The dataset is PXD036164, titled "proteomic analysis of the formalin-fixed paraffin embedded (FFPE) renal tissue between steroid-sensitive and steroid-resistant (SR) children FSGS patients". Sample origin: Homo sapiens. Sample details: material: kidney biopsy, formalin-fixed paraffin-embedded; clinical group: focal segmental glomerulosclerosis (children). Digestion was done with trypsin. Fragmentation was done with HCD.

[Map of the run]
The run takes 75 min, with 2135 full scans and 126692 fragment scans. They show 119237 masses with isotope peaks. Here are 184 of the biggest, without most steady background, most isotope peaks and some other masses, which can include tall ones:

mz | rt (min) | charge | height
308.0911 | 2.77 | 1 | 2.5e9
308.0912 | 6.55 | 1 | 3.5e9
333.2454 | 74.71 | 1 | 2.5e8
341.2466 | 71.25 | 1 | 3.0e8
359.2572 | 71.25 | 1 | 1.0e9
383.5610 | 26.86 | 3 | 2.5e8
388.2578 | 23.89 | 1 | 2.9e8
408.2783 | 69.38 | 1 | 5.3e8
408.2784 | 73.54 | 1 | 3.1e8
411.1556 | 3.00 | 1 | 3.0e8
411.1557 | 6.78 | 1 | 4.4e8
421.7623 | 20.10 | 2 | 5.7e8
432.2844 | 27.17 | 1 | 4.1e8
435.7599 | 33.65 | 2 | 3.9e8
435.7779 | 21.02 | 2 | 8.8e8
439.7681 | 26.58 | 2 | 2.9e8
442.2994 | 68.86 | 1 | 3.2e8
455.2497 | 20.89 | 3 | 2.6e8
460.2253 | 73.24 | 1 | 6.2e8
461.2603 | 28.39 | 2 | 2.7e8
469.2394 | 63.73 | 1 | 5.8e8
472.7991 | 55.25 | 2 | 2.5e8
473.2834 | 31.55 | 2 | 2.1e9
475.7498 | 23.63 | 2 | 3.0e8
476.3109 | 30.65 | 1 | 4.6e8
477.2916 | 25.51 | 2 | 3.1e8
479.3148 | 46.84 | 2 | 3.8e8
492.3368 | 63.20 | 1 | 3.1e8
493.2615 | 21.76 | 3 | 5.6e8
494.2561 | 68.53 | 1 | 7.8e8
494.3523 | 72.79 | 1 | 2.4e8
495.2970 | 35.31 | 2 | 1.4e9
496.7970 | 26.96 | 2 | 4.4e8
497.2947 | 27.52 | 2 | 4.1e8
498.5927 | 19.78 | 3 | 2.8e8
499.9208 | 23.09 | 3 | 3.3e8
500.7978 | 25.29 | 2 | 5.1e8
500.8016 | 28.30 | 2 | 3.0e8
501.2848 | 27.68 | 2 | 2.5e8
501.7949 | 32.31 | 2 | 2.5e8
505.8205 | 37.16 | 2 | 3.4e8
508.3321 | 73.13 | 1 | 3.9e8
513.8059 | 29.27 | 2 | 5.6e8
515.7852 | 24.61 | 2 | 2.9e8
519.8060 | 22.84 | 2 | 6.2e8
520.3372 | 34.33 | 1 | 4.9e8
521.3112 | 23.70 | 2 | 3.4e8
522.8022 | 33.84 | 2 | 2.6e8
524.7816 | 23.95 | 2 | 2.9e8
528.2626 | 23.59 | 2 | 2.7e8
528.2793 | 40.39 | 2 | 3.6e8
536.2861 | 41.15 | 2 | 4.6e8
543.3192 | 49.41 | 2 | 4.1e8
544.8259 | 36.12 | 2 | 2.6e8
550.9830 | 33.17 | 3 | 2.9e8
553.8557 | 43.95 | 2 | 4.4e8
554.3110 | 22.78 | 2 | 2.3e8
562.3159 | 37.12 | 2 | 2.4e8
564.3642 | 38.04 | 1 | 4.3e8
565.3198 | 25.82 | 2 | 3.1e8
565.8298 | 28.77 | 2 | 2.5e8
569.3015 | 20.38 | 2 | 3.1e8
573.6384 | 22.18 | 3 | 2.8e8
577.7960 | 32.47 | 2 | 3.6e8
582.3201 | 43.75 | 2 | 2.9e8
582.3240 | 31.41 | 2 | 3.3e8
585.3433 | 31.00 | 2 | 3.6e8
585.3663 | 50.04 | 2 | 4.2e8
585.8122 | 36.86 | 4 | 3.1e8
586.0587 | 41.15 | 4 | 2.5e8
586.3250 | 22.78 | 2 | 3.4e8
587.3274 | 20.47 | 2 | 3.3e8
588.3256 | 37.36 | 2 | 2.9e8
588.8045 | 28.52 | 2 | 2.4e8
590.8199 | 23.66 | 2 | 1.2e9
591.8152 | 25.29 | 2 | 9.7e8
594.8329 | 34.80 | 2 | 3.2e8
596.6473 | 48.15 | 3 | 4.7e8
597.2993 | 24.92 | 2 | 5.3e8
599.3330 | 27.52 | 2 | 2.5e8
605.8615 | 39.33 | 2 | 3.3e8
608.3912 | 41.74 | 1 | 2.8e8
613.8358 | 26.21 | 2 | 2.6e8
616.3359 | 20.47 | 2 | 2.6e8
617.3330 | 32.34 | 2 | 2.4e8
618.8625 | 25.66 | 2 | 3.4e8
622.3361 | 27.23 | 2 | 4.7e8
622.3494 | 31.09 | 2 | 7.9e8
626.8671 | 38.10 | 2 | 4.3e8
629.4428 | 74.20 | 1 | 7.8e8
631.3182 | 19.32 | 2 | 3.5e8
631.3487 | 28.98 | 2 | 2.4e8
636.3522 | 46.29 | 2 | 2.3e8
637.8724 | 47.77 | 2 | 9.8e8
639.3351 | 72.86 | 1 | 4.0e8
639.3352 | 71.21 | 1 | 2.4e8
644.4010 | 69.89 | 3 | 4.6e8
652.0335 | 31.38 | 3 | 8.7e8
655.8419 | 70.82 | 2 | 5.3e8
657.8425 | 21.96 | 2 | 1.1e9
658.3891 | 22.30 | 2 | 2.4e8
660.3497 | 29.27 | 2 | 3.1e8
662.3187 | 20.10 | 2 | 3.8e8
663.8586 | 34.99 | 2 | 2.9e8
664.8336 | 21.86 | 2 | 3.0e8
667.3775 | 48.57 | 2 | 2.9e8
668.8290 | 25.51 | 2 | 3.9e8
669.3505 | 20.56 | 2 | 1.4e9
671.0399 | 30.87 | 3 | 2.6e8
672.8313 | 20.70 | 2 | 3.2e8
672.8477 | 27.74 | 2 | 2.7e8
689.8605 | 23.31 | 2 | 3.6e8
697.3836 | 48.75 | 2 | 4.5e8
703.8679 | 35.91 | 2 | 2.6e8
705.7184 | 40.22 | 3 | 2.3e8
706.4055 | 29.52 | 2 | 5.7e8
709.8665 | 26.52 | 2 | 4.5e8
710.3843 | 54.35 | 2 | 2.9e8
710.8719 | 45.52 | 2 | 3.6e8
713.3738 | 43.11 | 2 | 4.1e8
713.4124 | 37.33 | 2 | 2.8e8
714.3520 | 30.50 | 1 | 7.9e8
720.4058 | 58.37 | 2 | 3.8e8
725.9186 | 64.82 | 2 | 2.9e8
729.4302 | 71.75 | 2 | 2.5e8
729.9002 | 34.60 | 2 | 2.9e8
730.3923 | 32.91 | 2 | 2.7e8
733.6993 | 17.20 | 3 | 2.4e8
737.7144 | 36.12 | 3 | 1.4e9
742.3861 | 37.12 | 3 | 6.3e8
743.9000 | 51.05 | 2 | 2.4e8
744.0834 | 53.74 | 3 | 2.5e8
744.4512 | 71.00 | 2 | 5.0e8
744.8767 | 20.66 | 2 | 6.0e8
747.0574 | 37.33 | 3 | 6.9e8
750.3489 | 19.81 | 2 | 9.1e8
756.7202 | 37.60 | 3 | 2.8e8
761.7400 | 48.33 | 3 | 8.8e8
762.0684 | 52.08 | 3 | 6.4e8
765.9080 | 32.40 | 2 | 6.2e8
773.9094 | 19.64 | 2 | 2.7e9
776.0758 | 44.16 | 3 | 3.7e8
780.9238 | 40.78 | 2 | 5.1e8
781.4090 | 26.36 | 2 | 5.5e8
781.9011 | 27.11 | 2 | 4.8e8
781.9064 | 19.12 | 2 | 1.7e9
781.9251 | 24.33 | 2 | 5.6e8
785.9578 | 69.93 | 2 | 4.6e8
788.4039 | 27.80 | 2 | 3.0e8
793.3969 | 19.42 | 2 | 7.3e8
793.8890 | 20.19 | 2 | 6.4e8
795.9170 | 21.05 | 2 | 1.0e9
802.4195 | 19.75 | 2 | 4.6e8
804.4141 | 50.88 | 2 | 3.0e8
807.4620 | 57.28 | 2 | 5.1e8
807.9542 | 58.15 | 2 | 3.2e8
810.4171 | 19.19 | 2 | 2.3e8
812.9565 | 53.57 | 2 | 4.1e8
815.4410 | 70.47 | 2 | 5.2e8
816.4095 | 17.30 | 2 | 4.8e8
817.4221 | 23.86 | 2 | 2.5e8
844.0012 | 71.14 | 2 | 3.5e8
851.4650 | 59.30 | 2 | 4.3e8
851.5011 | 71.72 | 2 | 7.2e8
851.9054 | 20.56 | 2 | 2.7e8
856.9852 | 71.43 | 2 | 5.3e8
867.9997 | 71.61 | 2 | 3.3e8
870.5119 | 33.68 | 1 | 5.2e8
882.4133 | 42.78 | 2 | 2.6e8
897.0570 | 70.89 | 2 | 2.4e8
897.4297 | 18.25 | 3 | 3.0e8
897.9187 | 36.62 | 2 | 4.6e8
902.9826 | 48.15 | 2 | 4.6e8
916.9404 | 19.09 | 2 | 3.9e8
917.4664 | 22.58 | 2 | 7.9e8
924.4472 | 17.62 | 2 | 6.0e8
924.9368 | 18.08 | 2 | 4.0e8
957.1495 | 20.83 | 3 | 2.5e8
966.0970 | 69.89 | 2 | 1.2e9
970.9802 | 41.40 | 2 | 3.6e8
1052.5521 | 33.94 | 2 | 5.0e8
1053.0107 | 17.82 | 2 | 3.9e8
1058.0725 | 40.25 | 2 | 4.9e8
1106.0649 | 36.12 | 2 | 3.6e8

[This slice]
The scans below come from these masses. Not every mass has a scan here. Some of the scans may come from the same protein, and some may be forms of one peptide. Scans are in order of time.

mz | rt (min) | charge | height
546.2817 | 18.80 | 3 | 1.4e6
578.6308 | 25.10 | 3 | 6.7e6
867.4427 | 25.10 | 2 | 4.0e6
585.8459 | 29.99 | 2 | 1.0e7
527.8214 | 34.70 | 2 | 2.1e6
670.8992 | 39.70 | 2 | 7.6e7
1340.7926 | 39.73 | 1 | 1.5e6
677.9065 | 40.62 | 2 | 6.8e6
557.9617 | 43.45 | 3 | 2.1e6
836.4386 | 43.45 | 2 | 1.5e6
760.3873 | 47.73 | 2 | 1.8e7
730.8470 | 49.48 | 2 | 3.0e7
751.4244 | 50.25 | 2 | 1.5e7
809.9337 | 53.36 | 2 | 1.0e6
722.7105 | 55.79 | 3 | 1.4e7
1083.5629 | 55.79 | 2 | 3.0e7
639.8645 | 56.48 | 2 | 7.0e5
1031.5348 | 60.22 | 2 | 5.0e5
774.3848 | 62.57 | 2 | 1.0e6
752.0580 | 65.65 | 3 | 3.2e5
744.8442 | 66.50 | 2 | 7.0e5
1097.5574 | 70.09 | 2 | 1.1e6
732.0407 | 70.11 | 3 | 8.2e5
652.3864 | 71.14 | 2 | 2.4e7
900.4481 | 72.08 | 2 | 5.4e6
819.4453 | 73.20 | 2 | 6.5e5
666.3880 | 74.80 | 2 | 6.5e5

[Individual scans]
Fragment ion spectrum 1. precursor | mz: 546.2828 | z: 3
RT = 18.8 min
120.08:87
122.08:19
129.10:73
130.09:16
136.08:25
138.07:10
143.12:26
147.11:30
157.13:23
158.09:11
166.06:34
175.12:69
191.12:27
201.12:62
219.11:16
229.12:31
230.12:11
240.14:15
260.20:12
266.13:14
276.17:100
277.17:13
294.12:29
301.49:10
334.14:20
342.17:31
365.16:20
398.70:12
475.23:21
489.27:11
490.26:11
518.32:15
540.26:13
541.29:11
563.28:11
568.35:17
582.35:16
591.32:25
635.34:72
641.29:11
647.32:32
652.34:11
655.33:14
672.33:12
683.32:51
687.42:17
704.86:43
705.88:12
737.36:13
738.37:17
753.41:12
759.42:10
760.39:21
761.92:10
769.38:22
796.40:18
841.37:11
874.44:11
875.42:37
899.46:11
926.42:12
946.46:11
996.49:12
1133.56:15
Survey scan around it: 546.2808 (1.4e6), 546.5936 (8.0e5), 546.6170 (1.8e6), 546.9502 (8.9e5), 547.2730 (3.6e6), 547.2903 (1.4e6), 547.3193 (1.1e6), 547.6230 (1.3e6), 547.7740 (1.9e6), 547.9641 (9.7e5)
Assignment: VEVGK[Methyl]DQEFTVDTR (confidence 50%); alternatively VEVGKDQE[Methyl]FTVDTR (confidence 20%); alternatively VEVGKD[Methyl]QEFTVDTR (confidence 15%)
Peak annotations (first sequence):
- imm F, 120.08
- y(1)-NH3, 158.09
- y(1), 175.12
- a(2), 201.12
- b(2), 229.12
- y(2), 276.17
- y(4), 490.26
- y(5), 591.32
- y(11) 2+, 655.33
- b(12)-H2O 2+, 672.33
- y(12) 2+, 704.86
- y(6), 738.37
- y(13)-H2O 2+, 760.39
- y(13) 2+, 769.38
- b(8), 899.46

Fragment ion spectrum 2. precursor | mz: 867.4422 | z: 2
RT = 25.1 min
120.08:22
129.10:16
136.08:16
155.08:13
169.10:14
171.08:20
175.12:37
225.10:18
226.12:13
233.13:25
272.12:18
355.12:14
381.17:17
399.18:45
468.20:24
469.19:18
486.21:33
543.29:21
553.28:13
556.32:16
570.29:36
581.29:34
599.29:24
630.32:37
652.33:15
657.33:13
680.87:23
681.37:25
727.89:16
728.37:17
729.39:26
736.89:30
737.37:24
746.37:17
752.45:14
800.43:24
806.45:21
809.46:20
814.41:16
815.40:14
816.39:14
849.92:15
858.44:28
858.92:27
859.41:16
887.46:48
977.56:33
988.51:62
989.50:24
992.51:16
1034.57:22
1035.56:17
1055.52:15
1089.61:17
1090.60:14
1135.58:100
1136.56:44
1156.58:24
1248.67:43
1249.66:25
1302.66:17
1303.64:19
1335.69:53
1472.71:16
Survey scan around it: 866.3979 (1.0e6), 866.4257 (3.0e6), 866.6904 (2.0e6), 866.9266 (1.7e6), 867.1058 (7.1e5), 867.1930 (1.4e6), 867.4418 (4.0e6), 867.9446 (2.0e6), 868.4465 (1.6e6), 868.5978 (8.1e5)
Assignment: FNHSIFTSAVSPAAER (confidence 99%)
Peak annotations:
- imm F, 120.08
- int. PA, 169.10
- y(1), 175.12
- int. HS, 225.10
- int. AAE, 272.12
- b(3)-H2O, 381.17
- b(3), 399.18
- b(4)-H2O, 468.20
- b(4)-NH3, 469.19
- b(4), 486.21
- y(5), 543.29
- b(5)-H2O, 581.29
- b(5), 599.29
- y(6), 630.32
- y(14)-NH3 2+, 728.37
- y(7), 729.39
- y(14) 2+, 736.89
- b(6), 746.37
- y(8), 800.43
- precursor-H2O 2+, 858.44
- precursor-NH3 2+, 858.92
- y(9), 887.46
- y(10), 988.51
- y(11), 1135.58
- y(12), 1248.67
- y(13), 1335.69

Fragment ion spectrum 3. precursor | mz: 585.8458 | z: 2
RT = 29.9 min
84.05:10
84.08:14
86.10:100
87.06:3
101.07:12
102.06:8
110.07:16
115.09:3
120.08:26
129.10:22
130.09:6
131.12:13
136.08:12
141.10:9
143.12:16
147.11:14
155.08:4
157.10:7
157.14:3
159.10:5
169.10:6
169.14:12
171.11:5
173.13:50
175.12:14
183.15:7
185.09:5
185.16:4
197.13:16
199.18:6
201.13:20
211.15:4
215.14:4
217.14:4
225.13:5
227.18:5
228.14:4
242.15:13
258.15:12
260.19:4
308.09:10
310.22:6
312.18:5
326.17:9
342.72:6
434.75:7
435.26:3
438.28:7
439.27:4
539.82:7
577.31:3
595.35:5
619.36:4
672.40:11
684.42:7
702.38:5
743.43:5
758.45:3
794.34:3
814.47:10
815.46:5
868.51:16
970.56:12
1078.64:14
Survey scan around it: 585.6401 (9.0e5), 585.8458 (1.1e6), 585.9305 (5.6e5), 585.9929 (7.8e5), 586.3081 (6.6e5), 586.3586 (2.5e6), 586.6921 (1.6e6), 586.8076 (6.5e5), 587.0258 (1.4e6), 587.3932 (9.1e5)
Assignment: TVGVAAPLDLSK (confidence 99%)
Peak annotations:
- imm K-NH3, 84.08
- imm L/I, 86.10
- y(1)-H2O, 129.10
- y(1)-NH3, 130.09
- y(1), 147.11
- a(2), 173.13
- b(2), 201.13
- int. GVA, 228.14
- int. VAA, 242.15
- b(3), 258.15
- int. PLD, 326.17
- y(6), 672.40
- y(7), 743.43
- y(8), 814.47
- y(10), 970.56

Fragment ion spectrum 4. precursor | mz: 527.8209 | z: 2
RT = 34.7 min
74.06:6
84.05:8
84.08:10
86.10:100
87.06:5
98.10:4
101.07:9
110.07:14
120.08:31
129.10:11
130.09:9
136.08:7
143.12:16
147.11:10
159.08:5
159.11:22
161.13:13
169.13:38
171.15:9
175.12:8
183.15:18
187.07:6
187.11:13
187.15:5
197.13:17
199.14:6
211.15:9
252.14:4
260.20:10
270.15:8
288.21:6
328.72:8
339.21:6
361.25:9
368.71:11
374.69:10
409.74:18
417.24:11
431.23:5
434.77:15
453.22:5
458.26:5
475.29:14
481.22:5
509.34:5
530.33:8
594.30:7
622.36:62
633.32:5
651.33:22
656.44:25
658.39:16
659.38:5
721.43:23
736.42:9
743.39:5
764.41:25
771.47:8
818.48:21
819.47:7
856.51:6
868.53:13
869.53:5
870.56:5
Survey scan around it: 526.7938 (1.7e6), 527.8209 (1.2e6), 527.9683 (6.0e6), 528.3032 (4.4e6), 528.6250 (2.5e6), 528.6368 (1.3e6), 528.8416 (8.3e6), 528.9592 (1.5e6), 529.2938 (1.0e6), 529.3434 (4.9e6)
Assignment: SVPLQLELR (confidence 90%)
Peak annotations:
- imm E-H2O, 84.05
- imm L/I, 86.10
- imm Q, 101.07
- a(2), 159.11
- y(1), 175.12
- b(2), 187.11
- y(7) 2+, 434.77
- y(4), 530.33
- y(5), 658.39
- y(6), 771.47
- y(7), 868.53

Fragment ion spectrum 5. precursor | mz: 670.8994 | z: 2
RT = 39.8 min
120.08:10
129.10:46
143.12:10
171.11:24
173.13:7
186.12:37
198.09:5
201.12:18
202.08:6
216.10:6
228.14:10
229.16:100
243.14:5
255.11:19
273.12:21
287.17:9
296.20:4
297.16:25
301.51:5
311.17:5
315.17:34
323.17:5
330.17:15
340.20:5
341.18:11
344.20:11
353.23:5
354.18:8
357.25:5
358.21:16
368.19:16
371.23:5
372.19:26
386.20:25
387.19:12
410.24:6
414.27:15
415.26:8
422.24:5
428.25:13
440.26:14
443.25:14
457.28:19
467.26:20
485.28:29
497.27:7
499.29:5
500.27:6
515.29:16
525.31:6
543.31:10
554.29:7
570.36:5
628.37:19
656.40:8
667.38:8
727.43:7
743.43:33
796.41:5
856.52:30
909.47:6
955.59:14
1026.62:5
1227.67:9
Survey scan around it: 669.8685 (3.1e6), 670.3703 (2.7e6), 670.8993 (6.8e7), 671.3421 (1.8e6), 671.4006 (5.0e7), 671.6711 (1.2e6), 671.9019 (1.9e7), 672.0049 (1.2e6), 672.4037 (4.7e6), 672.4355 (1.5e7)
Assignment: LGGSAVISLEGKPL (confidence 99%)
Peak annotations:
- a(2), 143.12
- b(2), 171.11
- int. IS-CO, 173.13
- int. GK, 186.12
- int. IS, 201.12
- int. GGS, 202.08
- int. GSA, 216.10
- b(3), 228.14
- y(2), 229.16
- int. GGSA, 273.12
- a(4), 287.17
- b(4)-H2O, 297.16
- b(4), 315.17
- int. SLE, 330.17
- y(3), 357.25
- a(5), 358.21
- b(5)-H2O, 368.19
- int. SAVI, 371.23
- b(5), 386.20
- int. SLEG, 387.19
- y(4), 414.27
- int. LEGK, 428.25
- int. ISLE, 443.25
- a(6), 457.28
- b(6)-H2O, 467.26
- b(6), 485.28
- y(5)-H2O, 525.31
- y(5), 543.31
- y(6), 656.40
- b(8)-H2O, 667.38
- y(7), 743.43
- y(8), 856.52
- y(9), 955.59
- y(10), 1026.62

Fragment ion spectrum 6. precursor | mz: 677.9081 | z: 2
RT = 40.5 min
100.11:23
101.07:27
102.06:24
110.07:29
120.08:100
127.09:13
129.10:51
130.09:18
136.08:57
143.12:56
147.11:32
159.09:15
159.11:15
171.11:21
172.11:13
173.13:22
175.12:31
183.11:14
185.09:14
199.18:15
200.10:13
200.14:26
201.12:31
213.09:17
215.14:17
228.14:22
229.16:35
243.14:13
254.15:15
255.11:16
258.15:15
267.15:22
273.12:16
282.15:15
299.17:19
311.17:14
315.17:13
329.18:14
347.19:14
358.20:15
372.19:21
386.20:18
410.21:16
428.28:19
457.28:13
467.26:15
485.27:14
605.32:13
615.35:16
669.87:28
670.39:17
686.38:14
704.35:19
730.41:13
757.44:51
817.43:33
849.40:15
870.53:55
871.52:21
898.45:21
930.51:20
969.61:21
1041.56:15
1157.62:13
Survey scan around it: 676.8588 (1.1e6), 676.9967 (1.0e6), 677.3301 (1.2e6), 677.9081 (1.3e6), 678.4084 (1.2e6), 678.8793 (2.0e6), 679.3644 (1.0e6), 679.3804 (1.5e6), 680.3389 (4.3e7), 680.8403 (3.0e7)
Relative to scan 5, the neutral mass is about 14.02 Da heavier. Shared peaks include that scan's b(2), b(3), b(4), b(5), b(6) and y(2). Shifted by that mass: scan 5's y(7) to 757.44, y(8) to 870.53, y(9) to 969.61.
Assignment: LGGSAVISLEGK[Methyl]PL (confidence 85%)
Peak annotations:
- imm E, 102.06
- a(2), 143.12
- b(2), 171.11
- a(3), 200.14
- b(3), 228.14
- y(2), 229.16
- int. SAV, 258.15
- int. GGSA, 273.12
- int. EGK[Methyl]-H2O, 311.17
- b(4), 315.17
- int. EGK[Methyl], 329.18
- b(5), 386.20
- y(4), 428.28
- a(6), 457.28
- b(6)-H2O, 467.26
- b(6), 485.27
- y(7), 757.44
- y(8), 870.53
- y(9), 969.61

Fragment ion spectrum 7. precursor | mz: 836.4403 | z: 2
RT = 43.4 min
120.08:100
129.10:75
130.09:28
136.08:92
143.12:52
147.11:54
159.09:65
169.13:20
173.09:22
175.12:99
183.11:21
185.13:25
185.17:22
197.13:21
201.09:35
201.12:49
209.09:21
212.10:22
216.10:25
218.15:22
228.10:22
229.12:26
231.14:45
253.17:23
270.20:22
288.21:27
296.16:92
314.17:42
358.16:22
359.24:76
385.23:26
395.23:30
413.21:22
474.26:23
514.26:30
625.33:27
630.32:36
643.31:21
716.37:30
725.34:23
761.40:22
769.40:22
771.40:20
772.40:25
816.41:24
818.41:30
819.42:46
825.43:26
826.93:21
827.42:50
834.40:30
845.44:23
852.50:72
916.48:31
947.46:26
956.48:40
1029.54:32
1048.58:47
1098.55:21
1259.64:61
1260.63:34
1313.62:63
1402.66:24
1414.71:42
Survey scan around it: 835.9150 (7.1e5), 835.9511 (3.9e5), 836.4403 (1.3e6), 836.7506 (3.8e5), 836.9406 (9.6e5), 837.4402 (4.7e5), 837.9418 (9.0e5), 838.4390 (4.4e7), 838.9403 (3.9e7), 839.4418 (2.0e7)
Assignment: LRDEELAELEDALR (confidence 99%)
Peak annotations:
- y(1), 175.12
- b(2)-NH3, 253.17
- b(2), 270.20
- y(2), 288.21
- int. ELA-H2O, 296.16
- int. ELA, 314.17
- int. LED, 358.16
- y(3), 359.24
- b(3), 385.23
- y(4), 474.26
- b(4), 514.26
- b(5), 643.31
- b(7), 827.42
- y(7), 845.44
- y(8), 916.48
- b(8), 956.48
- y(9), 1029.54
- b(11), 1313.62
- y(12), 1402.66

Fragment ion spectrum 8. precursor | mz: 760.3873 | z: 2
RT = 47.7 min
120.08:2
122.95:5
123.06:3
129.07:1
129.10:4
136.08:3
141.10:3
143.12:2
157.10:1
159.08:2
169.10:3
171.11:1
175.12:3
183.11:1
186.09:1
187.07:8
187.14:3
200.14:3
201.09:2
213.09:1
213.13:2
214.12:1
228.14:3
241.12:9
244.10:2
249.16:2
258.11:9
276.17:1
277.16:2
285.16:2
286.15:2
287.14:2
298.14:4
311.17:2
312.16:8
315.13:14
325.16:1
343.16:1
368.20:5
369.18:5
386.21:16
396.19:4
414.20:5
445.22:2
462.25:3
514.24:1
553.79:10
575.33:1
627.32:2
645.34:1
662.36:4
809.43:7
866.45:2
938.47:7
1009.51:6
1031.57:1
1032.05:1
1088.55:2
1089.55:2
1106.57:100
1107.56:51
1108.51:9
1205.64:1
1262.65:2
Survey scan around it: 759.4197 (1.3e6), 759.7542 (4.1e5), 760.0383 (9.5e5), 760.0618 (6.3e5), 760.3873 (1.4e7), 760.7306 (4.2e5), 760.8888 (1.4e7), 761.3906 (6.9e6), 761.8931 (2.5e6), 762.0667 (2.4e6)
Assignment: GEAGVPAEFSIWTR (confidence 99%)
Peak annotations:
- imm F, 120.08
- int. AG, 129.07
- int. GV-CO, 129.10
- int. PA-CO, 141.10
- int. GV, 157.10
- a(2), 159.08
- int. PA, 169.10
- y(1), 175.12
- b(2), 187.07
- int. EA, 201.09
- int. AGV, 228.14
- b(3), 258.11
- y(2), 276.17
- a(4), 287.14
- int. PAE, 298.14
- b(4), 315.13
- a(5), 386.21
- b(5)-H2O, 396.19
- b(5), 414.20
- y(3)-NH3, 445.22
- y(3), 462.25
- y(9) 2+, 553.79
- y(4), 575.33
- y(5)-NH3, 645.34
- y(5), 662.36
- y(6), 809.43
- y(7), 938.47
- y(8), 1009.51
- y(9)-H2O, 1088.55
- y(9)-NH3, 1089.55
- y(9), 1106.57
- y(10), 1205.64
- y(11), 1262.65

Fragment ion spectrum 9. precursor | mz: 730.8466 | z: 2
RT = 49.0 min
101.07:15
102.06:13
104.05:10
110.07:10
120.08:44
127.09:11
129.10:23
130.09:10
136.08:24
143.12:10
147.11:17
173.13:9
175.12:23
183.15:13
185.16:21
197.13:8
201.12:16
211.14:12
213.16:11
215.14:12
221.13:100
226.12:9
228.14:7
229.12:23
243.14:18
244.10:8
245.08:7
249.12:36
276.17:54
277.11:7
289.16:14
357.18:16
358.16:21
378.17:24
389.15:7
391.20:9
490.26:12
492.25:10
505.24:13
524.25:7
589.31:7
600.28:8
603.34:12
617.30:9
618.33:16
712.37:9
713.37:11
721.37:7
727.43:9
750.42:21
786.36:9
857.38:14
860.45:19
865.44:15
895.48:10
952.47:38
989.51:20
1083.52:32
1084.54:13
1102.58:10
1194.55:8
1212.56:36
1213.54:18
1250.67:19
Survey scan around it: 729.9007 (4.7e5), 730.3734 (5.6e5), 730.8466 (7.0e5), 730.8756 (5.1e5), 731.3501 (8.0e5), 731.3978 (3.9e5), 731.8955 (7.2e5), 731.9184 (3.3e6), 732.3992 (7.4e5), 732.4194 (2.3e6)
Assignment: TFEMSDFIVDTR (confidence 99%)
Peak annotations:
- imm E, 102.06
- imm M, 104.05
- imm F, 120.08
- y(1), 175.12
- int. IV-CO, 185.16
- int. IV, 213.16
- a(2), 221.13
- b(2), 249.12
- y(2), 276.17
- b(3), 378.17
- y(3), 391.20
- y(4), 490.26
- y(5), 603.34
- y(6), 750.42
- y(7), 865.44
- y(8), 952.47
- y(9), 1083.52
- y(10)-H2O, 1194.55
- y(10), 1212.56

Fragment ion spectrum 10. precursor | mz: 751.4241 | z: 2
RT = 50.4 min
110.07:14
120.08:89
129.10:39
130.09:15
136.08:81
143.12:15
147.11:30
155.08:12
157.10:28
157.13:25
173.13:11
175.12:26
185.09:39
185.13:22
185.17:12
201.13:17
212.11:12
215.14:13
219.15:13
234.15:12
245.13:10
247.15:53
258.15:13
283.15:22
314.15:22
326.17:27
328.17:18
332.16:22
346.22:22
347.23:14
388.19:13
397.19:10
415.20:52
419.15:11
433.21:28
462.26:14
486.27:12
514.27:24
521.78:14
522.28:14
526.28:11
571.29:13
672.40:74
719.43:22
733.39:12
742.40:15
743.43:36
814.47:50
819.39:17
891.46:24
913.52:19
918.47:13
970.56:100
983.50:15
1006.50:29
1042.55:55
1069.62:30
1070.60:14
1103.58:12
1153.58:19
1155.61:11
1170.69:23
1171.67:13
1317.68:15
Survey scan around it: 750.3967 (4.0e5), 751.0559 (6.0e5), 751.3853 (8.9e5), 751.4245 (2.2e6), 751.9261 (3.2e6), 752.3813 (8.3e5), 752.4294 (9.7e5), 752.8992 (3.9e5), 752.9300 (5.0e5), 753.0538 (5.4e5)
Against scan 3, this peptide measures about 331.16 Da heavier. Recurring here: scan 3's y(1), y(6), y(7), y(8) and y(10).
Assignment: SPFTVGVAAPLDLSK (confidence 99%)
Peak annotations:
- imm F, 120.08
- y(1)-H2O, 129.10
- y(1)-NH3, 130.09
- y(1), 147.11
- a(2), 157.10
- int. TV-CO, 173.13
- b(2), 185.09
- int. TV, 201.13
- y(2), 234.15
- int. PF, 245.13
- b(3)-H2O, 314.15
- int. PLD, 326.17
- b(3), 332.16
- y(3), 347.23
- b(4)-H2O, 415.20
- b(4), 433.21
- y(4), 462.26
- b(5)-H2O, 514.27
- b(6)-H2O, 571.29
- y(6), 672.40
- y(7), 743.43
- y(8), 814.47
- y(9), 913.52
- y(10), 970.56
- y(11), 1069.62
- b(12), 1155.61
- y(12), 1170.69

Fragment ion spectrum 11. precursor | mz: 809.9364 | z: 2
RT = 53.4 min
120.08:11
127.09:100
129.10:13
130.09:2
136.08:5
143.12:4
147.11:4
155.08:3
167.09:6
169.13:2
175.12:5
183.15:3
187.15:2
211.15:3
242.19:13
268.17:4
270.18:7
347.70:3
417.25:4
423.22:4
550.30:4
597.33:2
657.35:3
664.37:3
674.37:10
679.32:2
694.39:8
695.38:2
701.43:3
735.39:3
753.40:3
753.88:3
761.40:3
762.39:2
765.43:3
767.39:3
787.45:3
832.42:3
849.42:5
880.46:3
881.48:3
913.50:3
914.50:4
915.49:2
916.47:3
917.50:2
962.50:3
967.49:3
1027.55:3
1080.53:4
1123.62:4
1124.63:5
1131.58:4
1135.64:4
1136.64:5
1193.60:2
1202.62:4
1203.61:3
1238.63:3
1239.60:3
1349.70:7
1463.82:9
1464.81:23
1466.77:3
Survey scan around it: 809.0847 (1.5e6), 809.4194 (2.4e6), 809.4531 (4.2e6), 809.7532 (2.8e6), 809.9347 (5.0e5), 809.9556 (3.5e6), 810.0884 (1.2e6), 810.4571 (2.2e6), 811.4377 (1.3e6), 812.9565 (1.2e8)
Assignment: [Carbamidomethyl]-VLFASQEIPASPFR (confidence 40%)
Peak annotations:
- imm F, 120.08
- a(1), 129.10
- y(1), 175.12
- a(2), 242.19
- b(2), 270.18
- b(3), 417.25
- y(6), 674.37
- y(7), 787.45
- b(7), 832.42
- y(8), 916.47
- y(10), 1131.58
- y(11), 1202.62
- y(12), 1349.70

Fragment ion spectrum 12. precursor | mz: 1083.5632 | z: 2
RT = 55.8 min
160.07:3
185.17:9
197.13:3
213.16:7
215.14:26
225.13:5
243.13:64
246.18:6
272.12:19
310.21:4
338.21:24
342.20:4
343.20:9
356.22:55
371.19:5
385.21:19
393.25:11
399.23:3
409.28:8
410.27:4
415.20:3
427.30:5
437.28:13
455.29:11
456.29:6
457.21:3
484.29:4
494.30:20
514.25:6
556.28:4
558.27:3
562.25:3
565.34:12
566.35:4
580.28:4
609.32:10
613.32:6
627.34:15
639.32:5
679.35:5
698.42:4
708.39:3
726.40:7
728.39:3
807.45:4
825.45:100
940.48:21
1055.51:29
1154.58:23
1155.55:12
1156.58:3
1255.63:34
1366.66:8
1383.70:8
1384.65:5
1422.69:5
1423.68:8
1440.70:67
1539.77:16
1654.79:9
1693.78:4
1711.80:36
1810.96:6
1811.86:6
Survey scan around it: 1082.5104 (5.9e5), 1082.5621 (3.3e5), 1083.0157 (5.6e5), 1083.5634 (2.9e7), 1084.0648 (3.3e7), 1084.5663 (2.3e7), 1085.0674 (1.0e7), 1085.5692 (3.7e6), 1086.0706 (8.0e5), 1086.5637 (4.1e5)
Assignment: EILVGDVGQTVDDPYATFVK (confidence 99%)
Peak annotations:
- int. LV-CO, 185.17
- int. LV, 213.16
- a(2), 215.14
- b(2)-H2O, 225.13
- b(2), 243.13
- y(2), 246.18
- int. VGD, 272.12
- b(3)-H2O, 338.21
- b(3), 356.22
- int. VGDV, 371.19
- int. LVGD, 385.21
- y(3), 393.25
- b(4)-H2O, 437.28
- b(4), 455.29
- y(4), 494.30
- y(5), 565.34
- int. PYATF, 580.28
- b(6)-H2O, 609.32
- b(6), 627.34
- int. PYATFV, 679.35
- b(7)-H2O, 708.39
- y(7)-H2O, 807.45
- y(7), 825.45
- y(8), 940.48
- y(9), 1055.51
- y(10), 1154.58
- y(11), 1255.63
- y(12)-NH3, 1366.66
- y(12), 1383.70
- y(13)-H2O, 1422.69
- y(13)-NH3, 1423.68
- y(13), 1440.70
- y(14), 1539.77

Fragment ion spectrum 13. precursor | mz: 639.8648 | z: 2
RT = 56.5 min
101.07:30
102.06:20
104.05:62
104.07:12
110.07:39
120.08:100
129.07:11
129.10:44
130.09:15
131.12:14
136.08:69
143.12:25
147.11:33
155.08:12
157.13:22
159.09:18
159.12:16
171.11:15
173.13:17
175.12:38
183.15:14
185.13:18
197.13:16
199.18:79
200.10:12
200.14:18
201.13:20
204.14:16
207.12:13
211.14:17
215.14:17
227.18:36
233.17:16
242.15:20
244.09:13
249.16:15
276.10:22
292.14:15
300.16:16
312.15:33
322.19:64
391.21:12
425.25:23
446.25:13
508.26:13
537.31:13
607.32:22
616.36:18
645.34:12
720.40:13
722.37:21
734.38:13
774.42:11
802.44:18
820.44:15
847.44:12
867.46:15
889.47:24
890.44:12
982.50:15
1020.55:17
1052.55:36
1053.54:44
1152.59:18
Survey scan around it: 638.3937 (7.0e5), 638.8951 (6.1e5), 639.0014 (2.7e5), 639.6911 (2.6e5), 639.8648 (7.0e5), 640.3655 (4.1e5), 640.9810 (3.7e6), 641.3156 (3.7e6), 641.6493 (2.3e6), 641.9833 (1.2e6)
Assignment: ILYSWGELLGK (confidence 99%)
Peak annotations:
- imm E, 102.06
- y(1)-H2O, 129.10
- y(1)-NH3, 130.09
- imm Y, 136.08
- y(1), 147.11
- imm W, 159.09
- a(2), 199.18
- y(2), 204.14
- b(2), 227.18
- int. GEL, 300.16
- y(6), 616.36
- b(5)-H2O, 645.34
- y(7), 802.44
- y(8), 889.47
- y(9), 1052.55
- y(9) isotope, 1053.54

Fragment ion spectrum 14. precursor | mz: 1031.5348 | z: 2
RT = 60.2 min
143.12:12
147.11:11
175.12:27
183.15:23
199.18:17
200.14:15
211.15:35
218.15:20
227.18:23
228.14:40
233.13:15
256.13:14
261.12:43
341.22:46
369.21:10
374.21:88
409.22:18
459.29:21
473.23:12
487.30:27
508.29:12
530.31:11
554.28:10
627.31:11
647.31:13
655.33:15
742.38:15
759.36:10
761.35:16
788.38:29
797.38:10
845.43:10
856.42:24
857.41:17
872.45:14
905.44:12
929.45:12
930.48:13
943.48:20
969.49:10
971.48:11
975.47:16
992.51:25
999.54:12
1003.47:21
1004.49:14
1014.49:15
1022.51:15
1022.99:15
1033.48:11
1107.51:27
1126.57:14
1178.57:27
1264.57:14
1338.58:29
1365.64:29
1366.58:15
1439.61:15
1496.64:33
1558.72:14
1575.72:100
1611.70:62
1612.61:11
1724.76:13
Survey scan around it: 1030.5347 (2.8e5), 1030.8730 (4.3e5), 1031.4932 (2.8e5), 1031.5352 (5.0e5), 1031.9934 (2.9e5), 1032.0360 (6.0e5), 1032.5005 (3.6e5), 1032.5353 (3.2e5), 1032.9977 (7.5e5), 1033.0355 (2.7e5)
Assignment: unknown

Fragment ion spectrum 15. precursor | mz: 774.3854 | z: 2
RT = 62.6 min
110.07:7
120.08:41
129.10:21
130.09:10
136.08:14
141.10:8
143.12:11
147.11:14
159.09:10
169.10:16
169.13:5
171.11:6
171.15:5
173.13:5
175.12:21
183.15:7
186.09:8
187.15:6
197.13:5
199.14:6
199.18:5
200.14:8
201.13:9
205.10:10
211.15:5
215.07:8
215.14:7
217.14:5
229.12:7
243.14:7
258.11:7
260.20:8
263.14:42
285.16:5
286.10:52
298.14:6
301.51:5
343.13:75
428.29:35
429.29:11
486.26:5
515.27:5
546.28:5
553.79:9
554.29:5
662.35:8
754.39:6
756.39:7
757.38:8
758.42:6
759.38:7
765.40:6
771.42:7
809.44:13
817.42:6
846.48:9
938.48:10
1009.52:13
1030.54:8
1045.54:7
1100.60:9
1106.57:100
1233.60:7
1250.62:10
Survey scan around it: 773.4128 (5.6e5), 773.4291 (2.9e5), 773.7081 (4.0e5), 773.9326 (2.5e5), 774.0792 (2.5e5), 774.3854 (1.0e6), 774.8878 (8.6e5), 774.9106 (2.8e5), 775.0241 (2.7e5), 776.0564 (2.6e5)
Against scan 8, the neutral mass is about 28.00 Da heavier. Shared peaks include that scan's y(1), y(6), y(7), y(8), y(9) and y(9) 2+. Shifted by that mass: scan 8's b(2) to 215.07, b(3) to 286.10, b(4) to 343.13.
Assignment: [Formyl]-GEAGVPAEFSIWTR (confidence 85%)
Peak annotations:
- imm F, 120.08
- int. PA-CO, 141.10
- imm W, 159.09
- int. PA, 169.10
- int. SI-CO, 173.13
- y(1), 175.12
- int. VP, 197.13
- int. SI, 201.13
- b(2), 215.07
- a(3), 258.11
- b(3), 286.10
- b(4), 343.13
- y(9) 2+, 553.79
- y(6), 809.44
- y(7), 938.48
- y(8), 1009.52
- y(9), 1106.57

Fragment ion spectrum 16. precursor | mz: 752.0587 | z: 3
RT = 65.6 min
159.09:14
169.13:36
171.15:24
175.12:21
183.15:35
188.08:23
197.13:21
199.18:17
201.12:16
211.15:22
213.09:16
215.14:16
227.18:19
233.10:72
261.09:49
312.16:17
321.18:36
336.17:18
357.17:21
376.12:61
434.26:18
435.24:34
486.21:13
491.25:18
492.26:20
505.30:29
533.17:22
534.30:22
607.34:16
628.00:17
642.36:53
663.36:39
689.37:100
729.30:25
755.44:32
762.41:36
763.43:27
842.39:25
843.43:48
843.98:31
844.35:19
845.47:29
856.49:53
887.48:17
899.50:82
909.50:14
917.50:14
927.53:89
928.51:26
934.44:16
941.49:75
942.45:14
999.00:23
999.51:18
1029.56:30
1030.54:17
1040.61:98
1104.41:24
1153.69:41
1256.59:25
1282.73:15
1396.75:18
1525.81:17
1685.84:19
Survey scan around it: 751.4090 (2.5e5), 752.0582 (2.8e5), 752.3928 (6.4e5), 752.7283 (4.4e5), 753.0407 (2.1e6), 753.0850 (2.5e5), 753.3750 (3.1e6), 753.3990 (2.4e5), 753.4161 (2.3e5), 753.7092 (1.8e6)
Assignment: [Formyl]-GLHVVEVTYDDVPIPNSPFK (confidence 25%)
Peak annotations:
- b(3), 336.17
- b(4), 435.24
- b(5), 534.30
- b(6), 663.36
- y(6), 689.37
- b(7), 762.41
- y(8), 899.50
- b(11), 1256.59

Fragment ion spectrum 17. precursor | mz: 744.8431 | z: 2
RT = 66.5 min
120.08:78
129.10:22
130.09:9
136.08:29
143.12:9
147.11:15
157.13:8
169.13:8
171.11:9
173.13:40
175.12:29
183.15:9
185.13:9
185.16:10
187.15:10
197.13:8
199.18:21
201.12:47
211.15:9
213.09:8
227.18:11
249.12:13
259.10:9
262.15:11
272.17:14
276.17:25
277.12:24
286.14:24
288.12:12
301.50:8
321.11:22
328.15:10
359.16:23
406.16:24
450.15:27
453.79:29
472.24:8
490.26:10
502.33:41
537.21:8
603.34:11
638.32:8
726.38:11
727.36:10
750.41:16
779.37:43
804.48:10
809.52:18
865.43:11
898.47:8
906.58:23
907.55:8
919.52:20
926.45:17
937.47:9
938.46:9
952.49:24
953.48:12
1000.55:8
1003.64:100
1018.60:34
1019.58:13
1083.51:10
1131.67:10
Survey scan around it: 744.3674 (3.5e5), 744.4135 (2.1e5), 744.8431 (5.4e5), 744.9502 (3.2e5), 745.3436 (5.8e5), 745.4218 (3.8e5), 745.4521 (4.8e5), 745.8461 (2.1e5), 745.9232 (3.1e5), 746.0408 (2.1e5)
Compared with scan 9, this peptide measures about 27.99 Da heavier. The peaks in common include scan 9's y(1), y(2), y(4), y(5), y(6), y(7), y(8) and y(9). Shifted by that mass: scan 9's b(2) to 277.12, b(3) to 406.16.
Assignment: [Formyl]-TFEMSDFIVDTR (confidence 80%)
Peak annotations:
- imm F, 120.08
- y(1), 175.12
- a(2), 249.12
- y(2), 276.17
- b(2), 277.12
- b(3), 406.16
- y(4)-H2O, 472.24
- y(4), 490.26
- b(4), 537.21
- y(5), 603.34
- y(6), 750.41
- y(7), 865.43
- y(8), 952.49
- y(9), 1083.51

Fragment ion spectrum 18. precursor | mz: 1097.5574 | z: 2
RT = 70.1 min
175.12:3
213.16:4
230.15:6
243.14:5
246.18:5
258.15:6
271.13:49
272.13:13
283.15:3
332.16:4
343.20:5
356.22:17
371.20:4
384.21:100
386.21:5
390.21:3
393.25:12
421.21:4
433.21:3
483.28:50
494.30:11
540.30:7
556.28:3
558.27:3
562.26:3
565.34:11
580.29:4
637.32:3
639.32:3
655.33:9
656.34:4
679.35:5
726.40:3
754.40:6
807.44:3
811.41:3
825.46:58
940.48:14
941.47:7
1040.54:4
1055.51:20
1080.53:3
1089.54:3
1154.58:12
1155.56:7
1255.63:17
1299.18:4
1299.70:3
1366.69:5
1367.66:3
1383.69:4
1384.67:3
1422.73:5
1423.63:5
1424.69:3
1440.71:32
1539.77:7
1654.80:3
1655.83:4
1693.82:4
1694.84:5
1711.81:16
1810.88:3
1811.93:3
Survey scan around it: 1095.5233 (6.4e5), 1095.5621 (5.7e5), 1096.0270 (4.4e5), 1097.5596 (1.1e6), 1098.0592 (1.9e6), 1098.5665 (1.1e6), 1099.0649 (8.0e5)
Relative to scan 12, the neutral mass is about 27.99 Da heavier. Recurring here: scan 12's y(7), y(8), y(9), y(10), y(11), y(12), y(13) and y(14). Moved by the same mass: scan 12's b(2) to 271.13, b(3) to 384.21, b(4) to 483.28, b(6) to 655.33.
Assignment: [Formyl]-EILVGDVGQTVDDPYATFVK (confidence 90%)
Peak annotations:
- int. LV, 213.16
- a(2), 243.14
- y(2), 246.18
- b(2), 271.13
- int. VGD, 272.13
- int. PYA, 332.16
- a(3), 356.22
- b(3), 384.21
- y(3), 393.25
- int. PYAT, 433.21
- b(4), 483.28
- y(4), 494.30
- b(5), 540.30
- y(5), 565.34
- b(6)-H2O, 637.32
- b(6), 655.33
- int. PYATFV, 679.35
- b(7), 754.40
- y(7)-H2O, 807.44
- b(8), 811.41
- y(7), 825.46
- y(8), 940.48
- b(10), 1040.54
- y(9), 1055.51
- y(10), 1154.58
- y(11), 1255.63
- y(12), 1383.69
- y(13), 1440.71
- y(14), 1539.77
- y(15), 1654.80
- y(16)-H2O, 1693.82
- y(16), 1711.81
- y(17), 1810.88

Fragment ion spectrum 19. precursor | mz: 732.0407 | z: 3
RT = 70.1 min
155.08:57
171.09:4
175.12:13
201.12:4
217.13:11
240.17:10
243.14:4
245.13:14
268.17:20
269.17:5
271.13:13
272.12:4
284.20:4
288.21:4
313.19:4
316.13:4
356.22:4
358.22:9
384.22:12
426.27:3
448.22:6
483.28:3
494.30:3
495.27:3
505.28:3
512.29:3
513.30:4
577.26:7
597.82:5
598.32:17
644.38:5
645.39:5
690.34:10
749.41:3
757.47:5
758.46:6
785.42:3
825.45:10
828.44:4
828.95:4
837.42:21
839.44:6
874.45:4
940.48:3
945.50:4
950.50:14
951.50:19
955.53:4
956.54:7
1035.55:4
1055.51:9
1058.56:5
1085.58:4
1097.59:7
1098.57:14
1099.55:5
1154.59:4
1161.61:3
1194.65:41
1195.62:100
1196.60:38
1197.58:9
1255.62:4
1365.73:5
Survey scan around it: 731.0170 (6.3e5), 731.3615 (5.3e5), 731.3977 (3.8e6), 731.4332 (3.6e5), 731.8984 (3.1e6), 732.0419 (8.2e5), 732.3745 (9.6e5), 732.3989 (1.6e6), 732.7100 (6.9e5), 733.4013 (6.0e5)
Assignment: [Formyl]-EILVGDVGQTVDDPYATFVK (confidence 40%)
Peak annotations:
- a(2), 243.14
- b(2), 271.13
- a(3), 356.22
- b(3), 384.22
- b(4), 483.28
- y(4), 494.30
- y(7), 825.45
- y(8), 940.48
- y(9), 1055.51
- y(10), 1154.59
- y(11), 1255.62

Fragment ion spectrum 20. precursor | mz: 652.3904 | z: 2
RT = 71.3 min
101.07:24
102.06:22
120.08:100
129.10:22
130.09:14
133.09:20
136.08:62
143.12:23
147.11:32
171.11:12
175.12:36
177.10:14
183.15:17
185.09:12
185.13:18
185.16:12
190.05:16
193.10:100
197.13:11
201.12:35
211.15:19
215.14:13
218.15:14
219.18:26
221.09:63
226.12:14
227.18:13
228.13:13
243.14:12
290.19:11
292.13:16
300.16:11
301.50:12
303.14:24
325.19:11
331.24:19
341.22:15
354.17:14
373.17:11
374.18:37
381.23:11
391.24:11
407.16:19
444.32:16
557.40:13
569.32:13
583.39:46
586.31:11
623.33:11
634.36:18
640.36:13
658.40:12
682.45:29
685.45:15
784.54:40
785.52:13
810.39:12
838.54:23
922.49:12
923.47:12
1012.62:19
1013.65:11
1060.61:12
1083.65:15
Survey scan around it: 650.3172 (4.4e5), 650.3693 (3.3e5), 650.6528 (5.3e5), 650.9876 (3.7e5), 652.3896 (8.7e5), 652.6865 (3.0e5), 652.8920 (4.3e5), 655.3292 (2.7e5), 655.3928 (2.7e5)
Assignment: GYADIVQLLLAK (confidence 99%)
Peak annotations:
- imm Q, 101.07
- y(1)-H2O, 129.10
- y(1)-NH3, 130.09
- imm Y, 136.08
- y(1), 147.11
- a(2), 193.10
- y(2)-NH3, 201.12
- y(2), 218.15
- b(2), 221.09
- b(3), 292.13
- y(3), 331.24
- int. IVQ, 341.22
- b(4), 407.16
- y(4), 444.32
- y(5), 557.40
- y(6), 685.45
- y(9), 1012.62

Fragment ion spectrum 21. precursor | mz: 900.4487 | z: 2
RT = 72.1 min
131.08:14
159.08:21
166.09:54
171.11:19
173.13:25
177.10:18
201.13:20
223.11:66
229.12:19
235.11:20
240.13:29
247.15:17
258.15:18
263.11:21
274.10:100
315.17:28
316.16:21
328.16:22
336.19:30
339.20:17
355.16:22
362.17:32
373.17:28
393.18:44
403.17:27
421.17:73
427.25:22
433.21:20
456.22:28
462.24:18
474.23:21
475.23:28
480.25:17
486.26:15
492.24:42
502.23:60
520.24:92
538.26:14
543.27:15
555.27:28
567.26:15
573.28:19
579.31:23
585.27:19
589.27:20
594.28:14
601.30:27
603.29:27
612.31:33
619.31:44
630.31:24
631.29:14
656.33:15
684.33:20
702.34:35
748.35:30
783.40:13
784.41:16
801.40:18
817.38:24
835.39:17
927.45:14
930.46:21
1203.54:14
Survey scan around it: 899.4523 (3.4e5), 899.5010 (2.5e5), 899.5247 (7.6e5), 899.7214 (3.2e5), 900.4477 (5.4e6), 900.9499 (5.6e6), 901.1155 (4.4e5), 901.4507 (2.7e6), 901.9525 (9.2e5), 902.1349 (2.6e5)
Assignment: SADFVVESIGSEVGSLGF (confidence 99%)
Peak annotations:
- a(2), 131.08
- b(2), 159.08
- y(1), 166.09
- int. IG, 171.11
- int. SI-CO, 173.13
- int. SI, 201.13
- y(2), 223.11
- int. VE, 229.12
- int. DF-CO, 235.11
- int. SIG-H2O, 240.13
- int. FV, 247.15
- int. SIG, 258.15
- int. DF, 263.11
- b(3), 274.10
- y(3), 336.19
- int. GSEV, 373.17
- a(4), 393.18
- b(4)-H2O, 403.17
- b(4), 421.17
- int. ADFV, 433.21
- y(5)-H2O, 462.24
- y(5), 480.25
- a(5), 492.24
- b(5)-H2O, 502.23
- b(5), 520.24
- y(6), 579.31
- b(6)-H2O, 601.30
- b(6), 619.31
- b(7), 748.35
- b(8)-H2O, 817.38
- b(8), 835.39
- b(9)-H2O, 930.46
- b(12)-H2O, 1203.54

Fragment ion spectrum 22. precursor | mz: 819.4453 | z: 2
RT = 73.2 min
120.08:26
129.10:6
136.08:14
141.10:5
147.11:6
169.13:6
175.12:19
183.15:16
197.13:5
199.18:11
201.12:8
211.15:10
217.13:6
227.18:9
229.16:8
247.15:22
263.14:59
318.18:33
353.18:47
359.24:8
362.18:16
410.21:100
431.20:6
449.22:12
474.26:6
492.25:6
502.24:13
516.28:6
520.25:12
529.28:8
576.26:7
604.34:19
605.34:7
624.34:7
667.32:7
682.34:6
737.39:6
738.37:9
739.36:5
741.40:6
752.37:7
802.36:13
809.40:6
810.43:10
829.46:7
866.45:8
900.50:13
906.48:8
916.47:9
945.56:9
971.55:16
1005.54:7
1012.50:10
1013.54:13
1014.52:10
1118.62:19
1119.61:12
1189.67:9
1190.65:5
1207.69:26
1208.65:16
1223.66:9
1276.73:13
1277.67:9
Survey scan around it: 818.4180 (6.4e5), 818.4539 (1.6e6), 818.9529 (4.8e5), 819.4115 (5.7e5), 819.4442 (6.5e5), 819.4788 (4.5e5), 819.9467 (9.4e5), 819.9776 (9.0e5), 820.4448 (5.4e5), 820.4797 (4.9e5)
Assignment: [Gln->pyro-Glu]-QLHSAFAALLEDALR (confidence 99%)
Peak annotations:
- imm F, 120.08
- y(1), 175.12
- a(2), 197.13
- y(3), 359.24
- b(3), 362.18
- b(4)-H2O, 431.20
- b(4), 449.22
- y(4), 474.26
- b(5)-H2O, 502.24
- b(5), 520.25
- b(6), 667.32
- b(7), 738.37
- b(8), 809.40
- precursor-H2O 2+, 810.43
- y(7), 829.46
- y(8), 900.50
- y(9), 971.55
- y(10), 1118.62
- y(11), 1189.67

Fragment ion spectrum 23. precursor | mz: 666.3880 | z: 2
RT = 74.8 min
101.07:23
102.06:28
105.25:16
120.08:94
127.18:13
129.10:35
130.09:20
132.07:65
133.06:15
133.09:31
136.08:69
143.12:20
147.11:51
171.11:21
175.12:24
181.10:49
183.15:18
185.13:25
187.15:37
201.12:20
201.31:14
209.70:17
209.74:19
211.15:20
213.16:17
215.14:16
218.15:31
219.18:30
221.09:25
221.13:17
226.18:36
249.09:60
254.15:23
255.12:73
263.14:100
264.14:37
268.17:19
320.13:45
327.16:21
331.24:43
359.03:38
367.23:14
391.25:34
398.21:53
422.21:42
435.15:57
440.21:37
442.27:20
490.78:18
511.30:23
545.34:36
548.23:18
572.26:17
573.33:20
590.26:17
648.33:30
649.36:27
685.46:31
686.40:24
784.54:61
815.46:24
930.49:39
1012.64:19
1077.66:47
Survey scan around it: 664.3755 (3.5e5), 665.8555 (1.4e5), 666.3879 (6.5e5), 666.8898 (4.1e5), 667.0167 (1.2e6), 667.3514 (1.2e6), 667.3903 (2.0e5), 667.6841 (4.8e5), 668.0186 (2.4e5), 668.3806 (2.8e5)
Compared with scan 20, this peptide measures about 28.00 Da heavier. Shared peaks include that scan's y(1), y(2), y(3), y(6) and y(9). Shifted by that mass: scan 20's b(2) to 249.09, b(3) to 320.13, b(4) to 435.15.
Assignment: [Formyl]-GYADIVQLLLAK (confidence 90%)
Peak annotations:
- imm Q, 101.07
- y(1)-H2O, 129.10
- y(1)-NH3, 130.09
- imm Y, 136.08
- y(1), 147.11
- y(2)-NH3, 201.12
- y(2), 218.15
- b(2), 249.09
- b(3), 320.13
- y(3), 331.24
- b(4), 435.15
- y(6), 685.46
- y(9), 1012.64

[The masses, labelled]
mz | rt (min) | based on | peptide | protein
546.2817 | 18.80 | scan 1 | VEVGK[Methyl]DQEFTVDTR (site uncertain) | FLNB
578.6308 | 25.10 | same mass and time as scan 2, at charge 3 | FNHSIFTSAVSPAAER | SLC4A4 (or a close relative)
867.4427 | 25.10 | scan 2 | FNHSIFTSAVSPAAER | SLC4A4 (or a close relative)
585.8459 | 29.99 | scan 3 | TVGVAAPLDLSK | FLNB
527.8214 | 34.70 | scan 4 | SVPLQLELR | TRADD
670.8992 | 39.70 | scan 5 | LGGSAVISLEGKPL | CFL1
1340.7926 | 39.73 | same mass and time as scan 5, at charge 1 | LGGSAVISLEGKPL | CFL1
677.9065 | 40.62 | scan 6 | LGGSAVISLEGK[Methyl]PL | CFL1
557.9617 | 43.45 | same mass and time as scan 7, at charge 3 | LRDEELAELEDALR | TRADD
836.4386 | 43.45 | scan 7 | LRDEELAELEDALR | TRADD
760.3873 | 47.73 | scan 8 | GEAGVPAEFSIWTR | FLNB
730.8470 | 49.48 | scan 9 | TFEMSDFIVDTR | FLNB
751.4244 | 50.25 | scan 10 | SPFTVGVAAPLDLSK | FLNB
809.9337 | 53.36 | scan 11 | [Carbamidomethyl]-VLFASQEIPASPFR (only a guess) | FLNB, if the peptide is right
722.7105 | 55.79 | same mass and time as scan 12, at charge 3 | EILVGDVGQTVDDPYATFVK | CFL1
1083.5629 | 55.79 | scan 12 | EILVGDVGQTVDDPYATFVK | CFL1
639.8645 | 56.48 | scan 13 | ILYSWGELLGK | RABGAP1L
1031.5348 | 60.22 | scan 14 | unknown | -
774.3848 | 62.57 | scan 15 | [Formyl]-GEAGVPAEFSIWTR | FLNB
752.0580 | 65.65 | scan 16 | [Formyl]-GLHVVEVTYDDVPIPNSPFK (only a guess) | FLNB, if the peptide is right
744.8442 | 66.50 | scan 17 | [Formyl]-TFEMSDFIVDTR (uncertain) | FLNB, if the peptide is right
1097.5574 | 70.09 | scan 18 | [Formyl]-EILVGDVGQTVDDPYATFVK | CFL1
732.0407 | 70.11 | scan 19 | [Formyl]-EILVGDVGQTVDDPYATFVK (only a guess) | CFL1, if the peptide is right
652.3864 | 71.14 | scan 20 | GYADIVQLLLAK | OSTF1
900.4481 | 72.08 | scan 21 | SADFVVESIGSEVGSLGF | FLNB
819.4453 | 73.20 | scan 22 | [Gln->pyro-Glu]-QLHSAFAALLEDALR | MMRN2
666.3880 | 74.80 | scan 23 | [Formyl]-GYADIVQLLLAK | OSTF1

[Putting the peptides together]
- Scans 1, 3, 8, 9, 10, 15 and 21: 6 peptides of Filamin-B (FLNB, O75369). These scans cover residues 567-584, 932-946, 956-969, 2017-2028 and 2206-2219 of its 2602 residues. Scans 11, 16 and 17 may belong here too.
- Scans 4 and 7: 2 peptides of Tumor necrosis factor receptor type 1-associated DEATH domain protein (TRADD, Q15628). These scans cover residues 111-119 and 147-160 of its 312 residues.
- Scans 5, 6, 12 and 18: 2 peptides of Cofilin-1 (CFL1, P23528). These scans cover residues 54-73 and 153-166 of its 166 residues. Scan 19 may belong here too.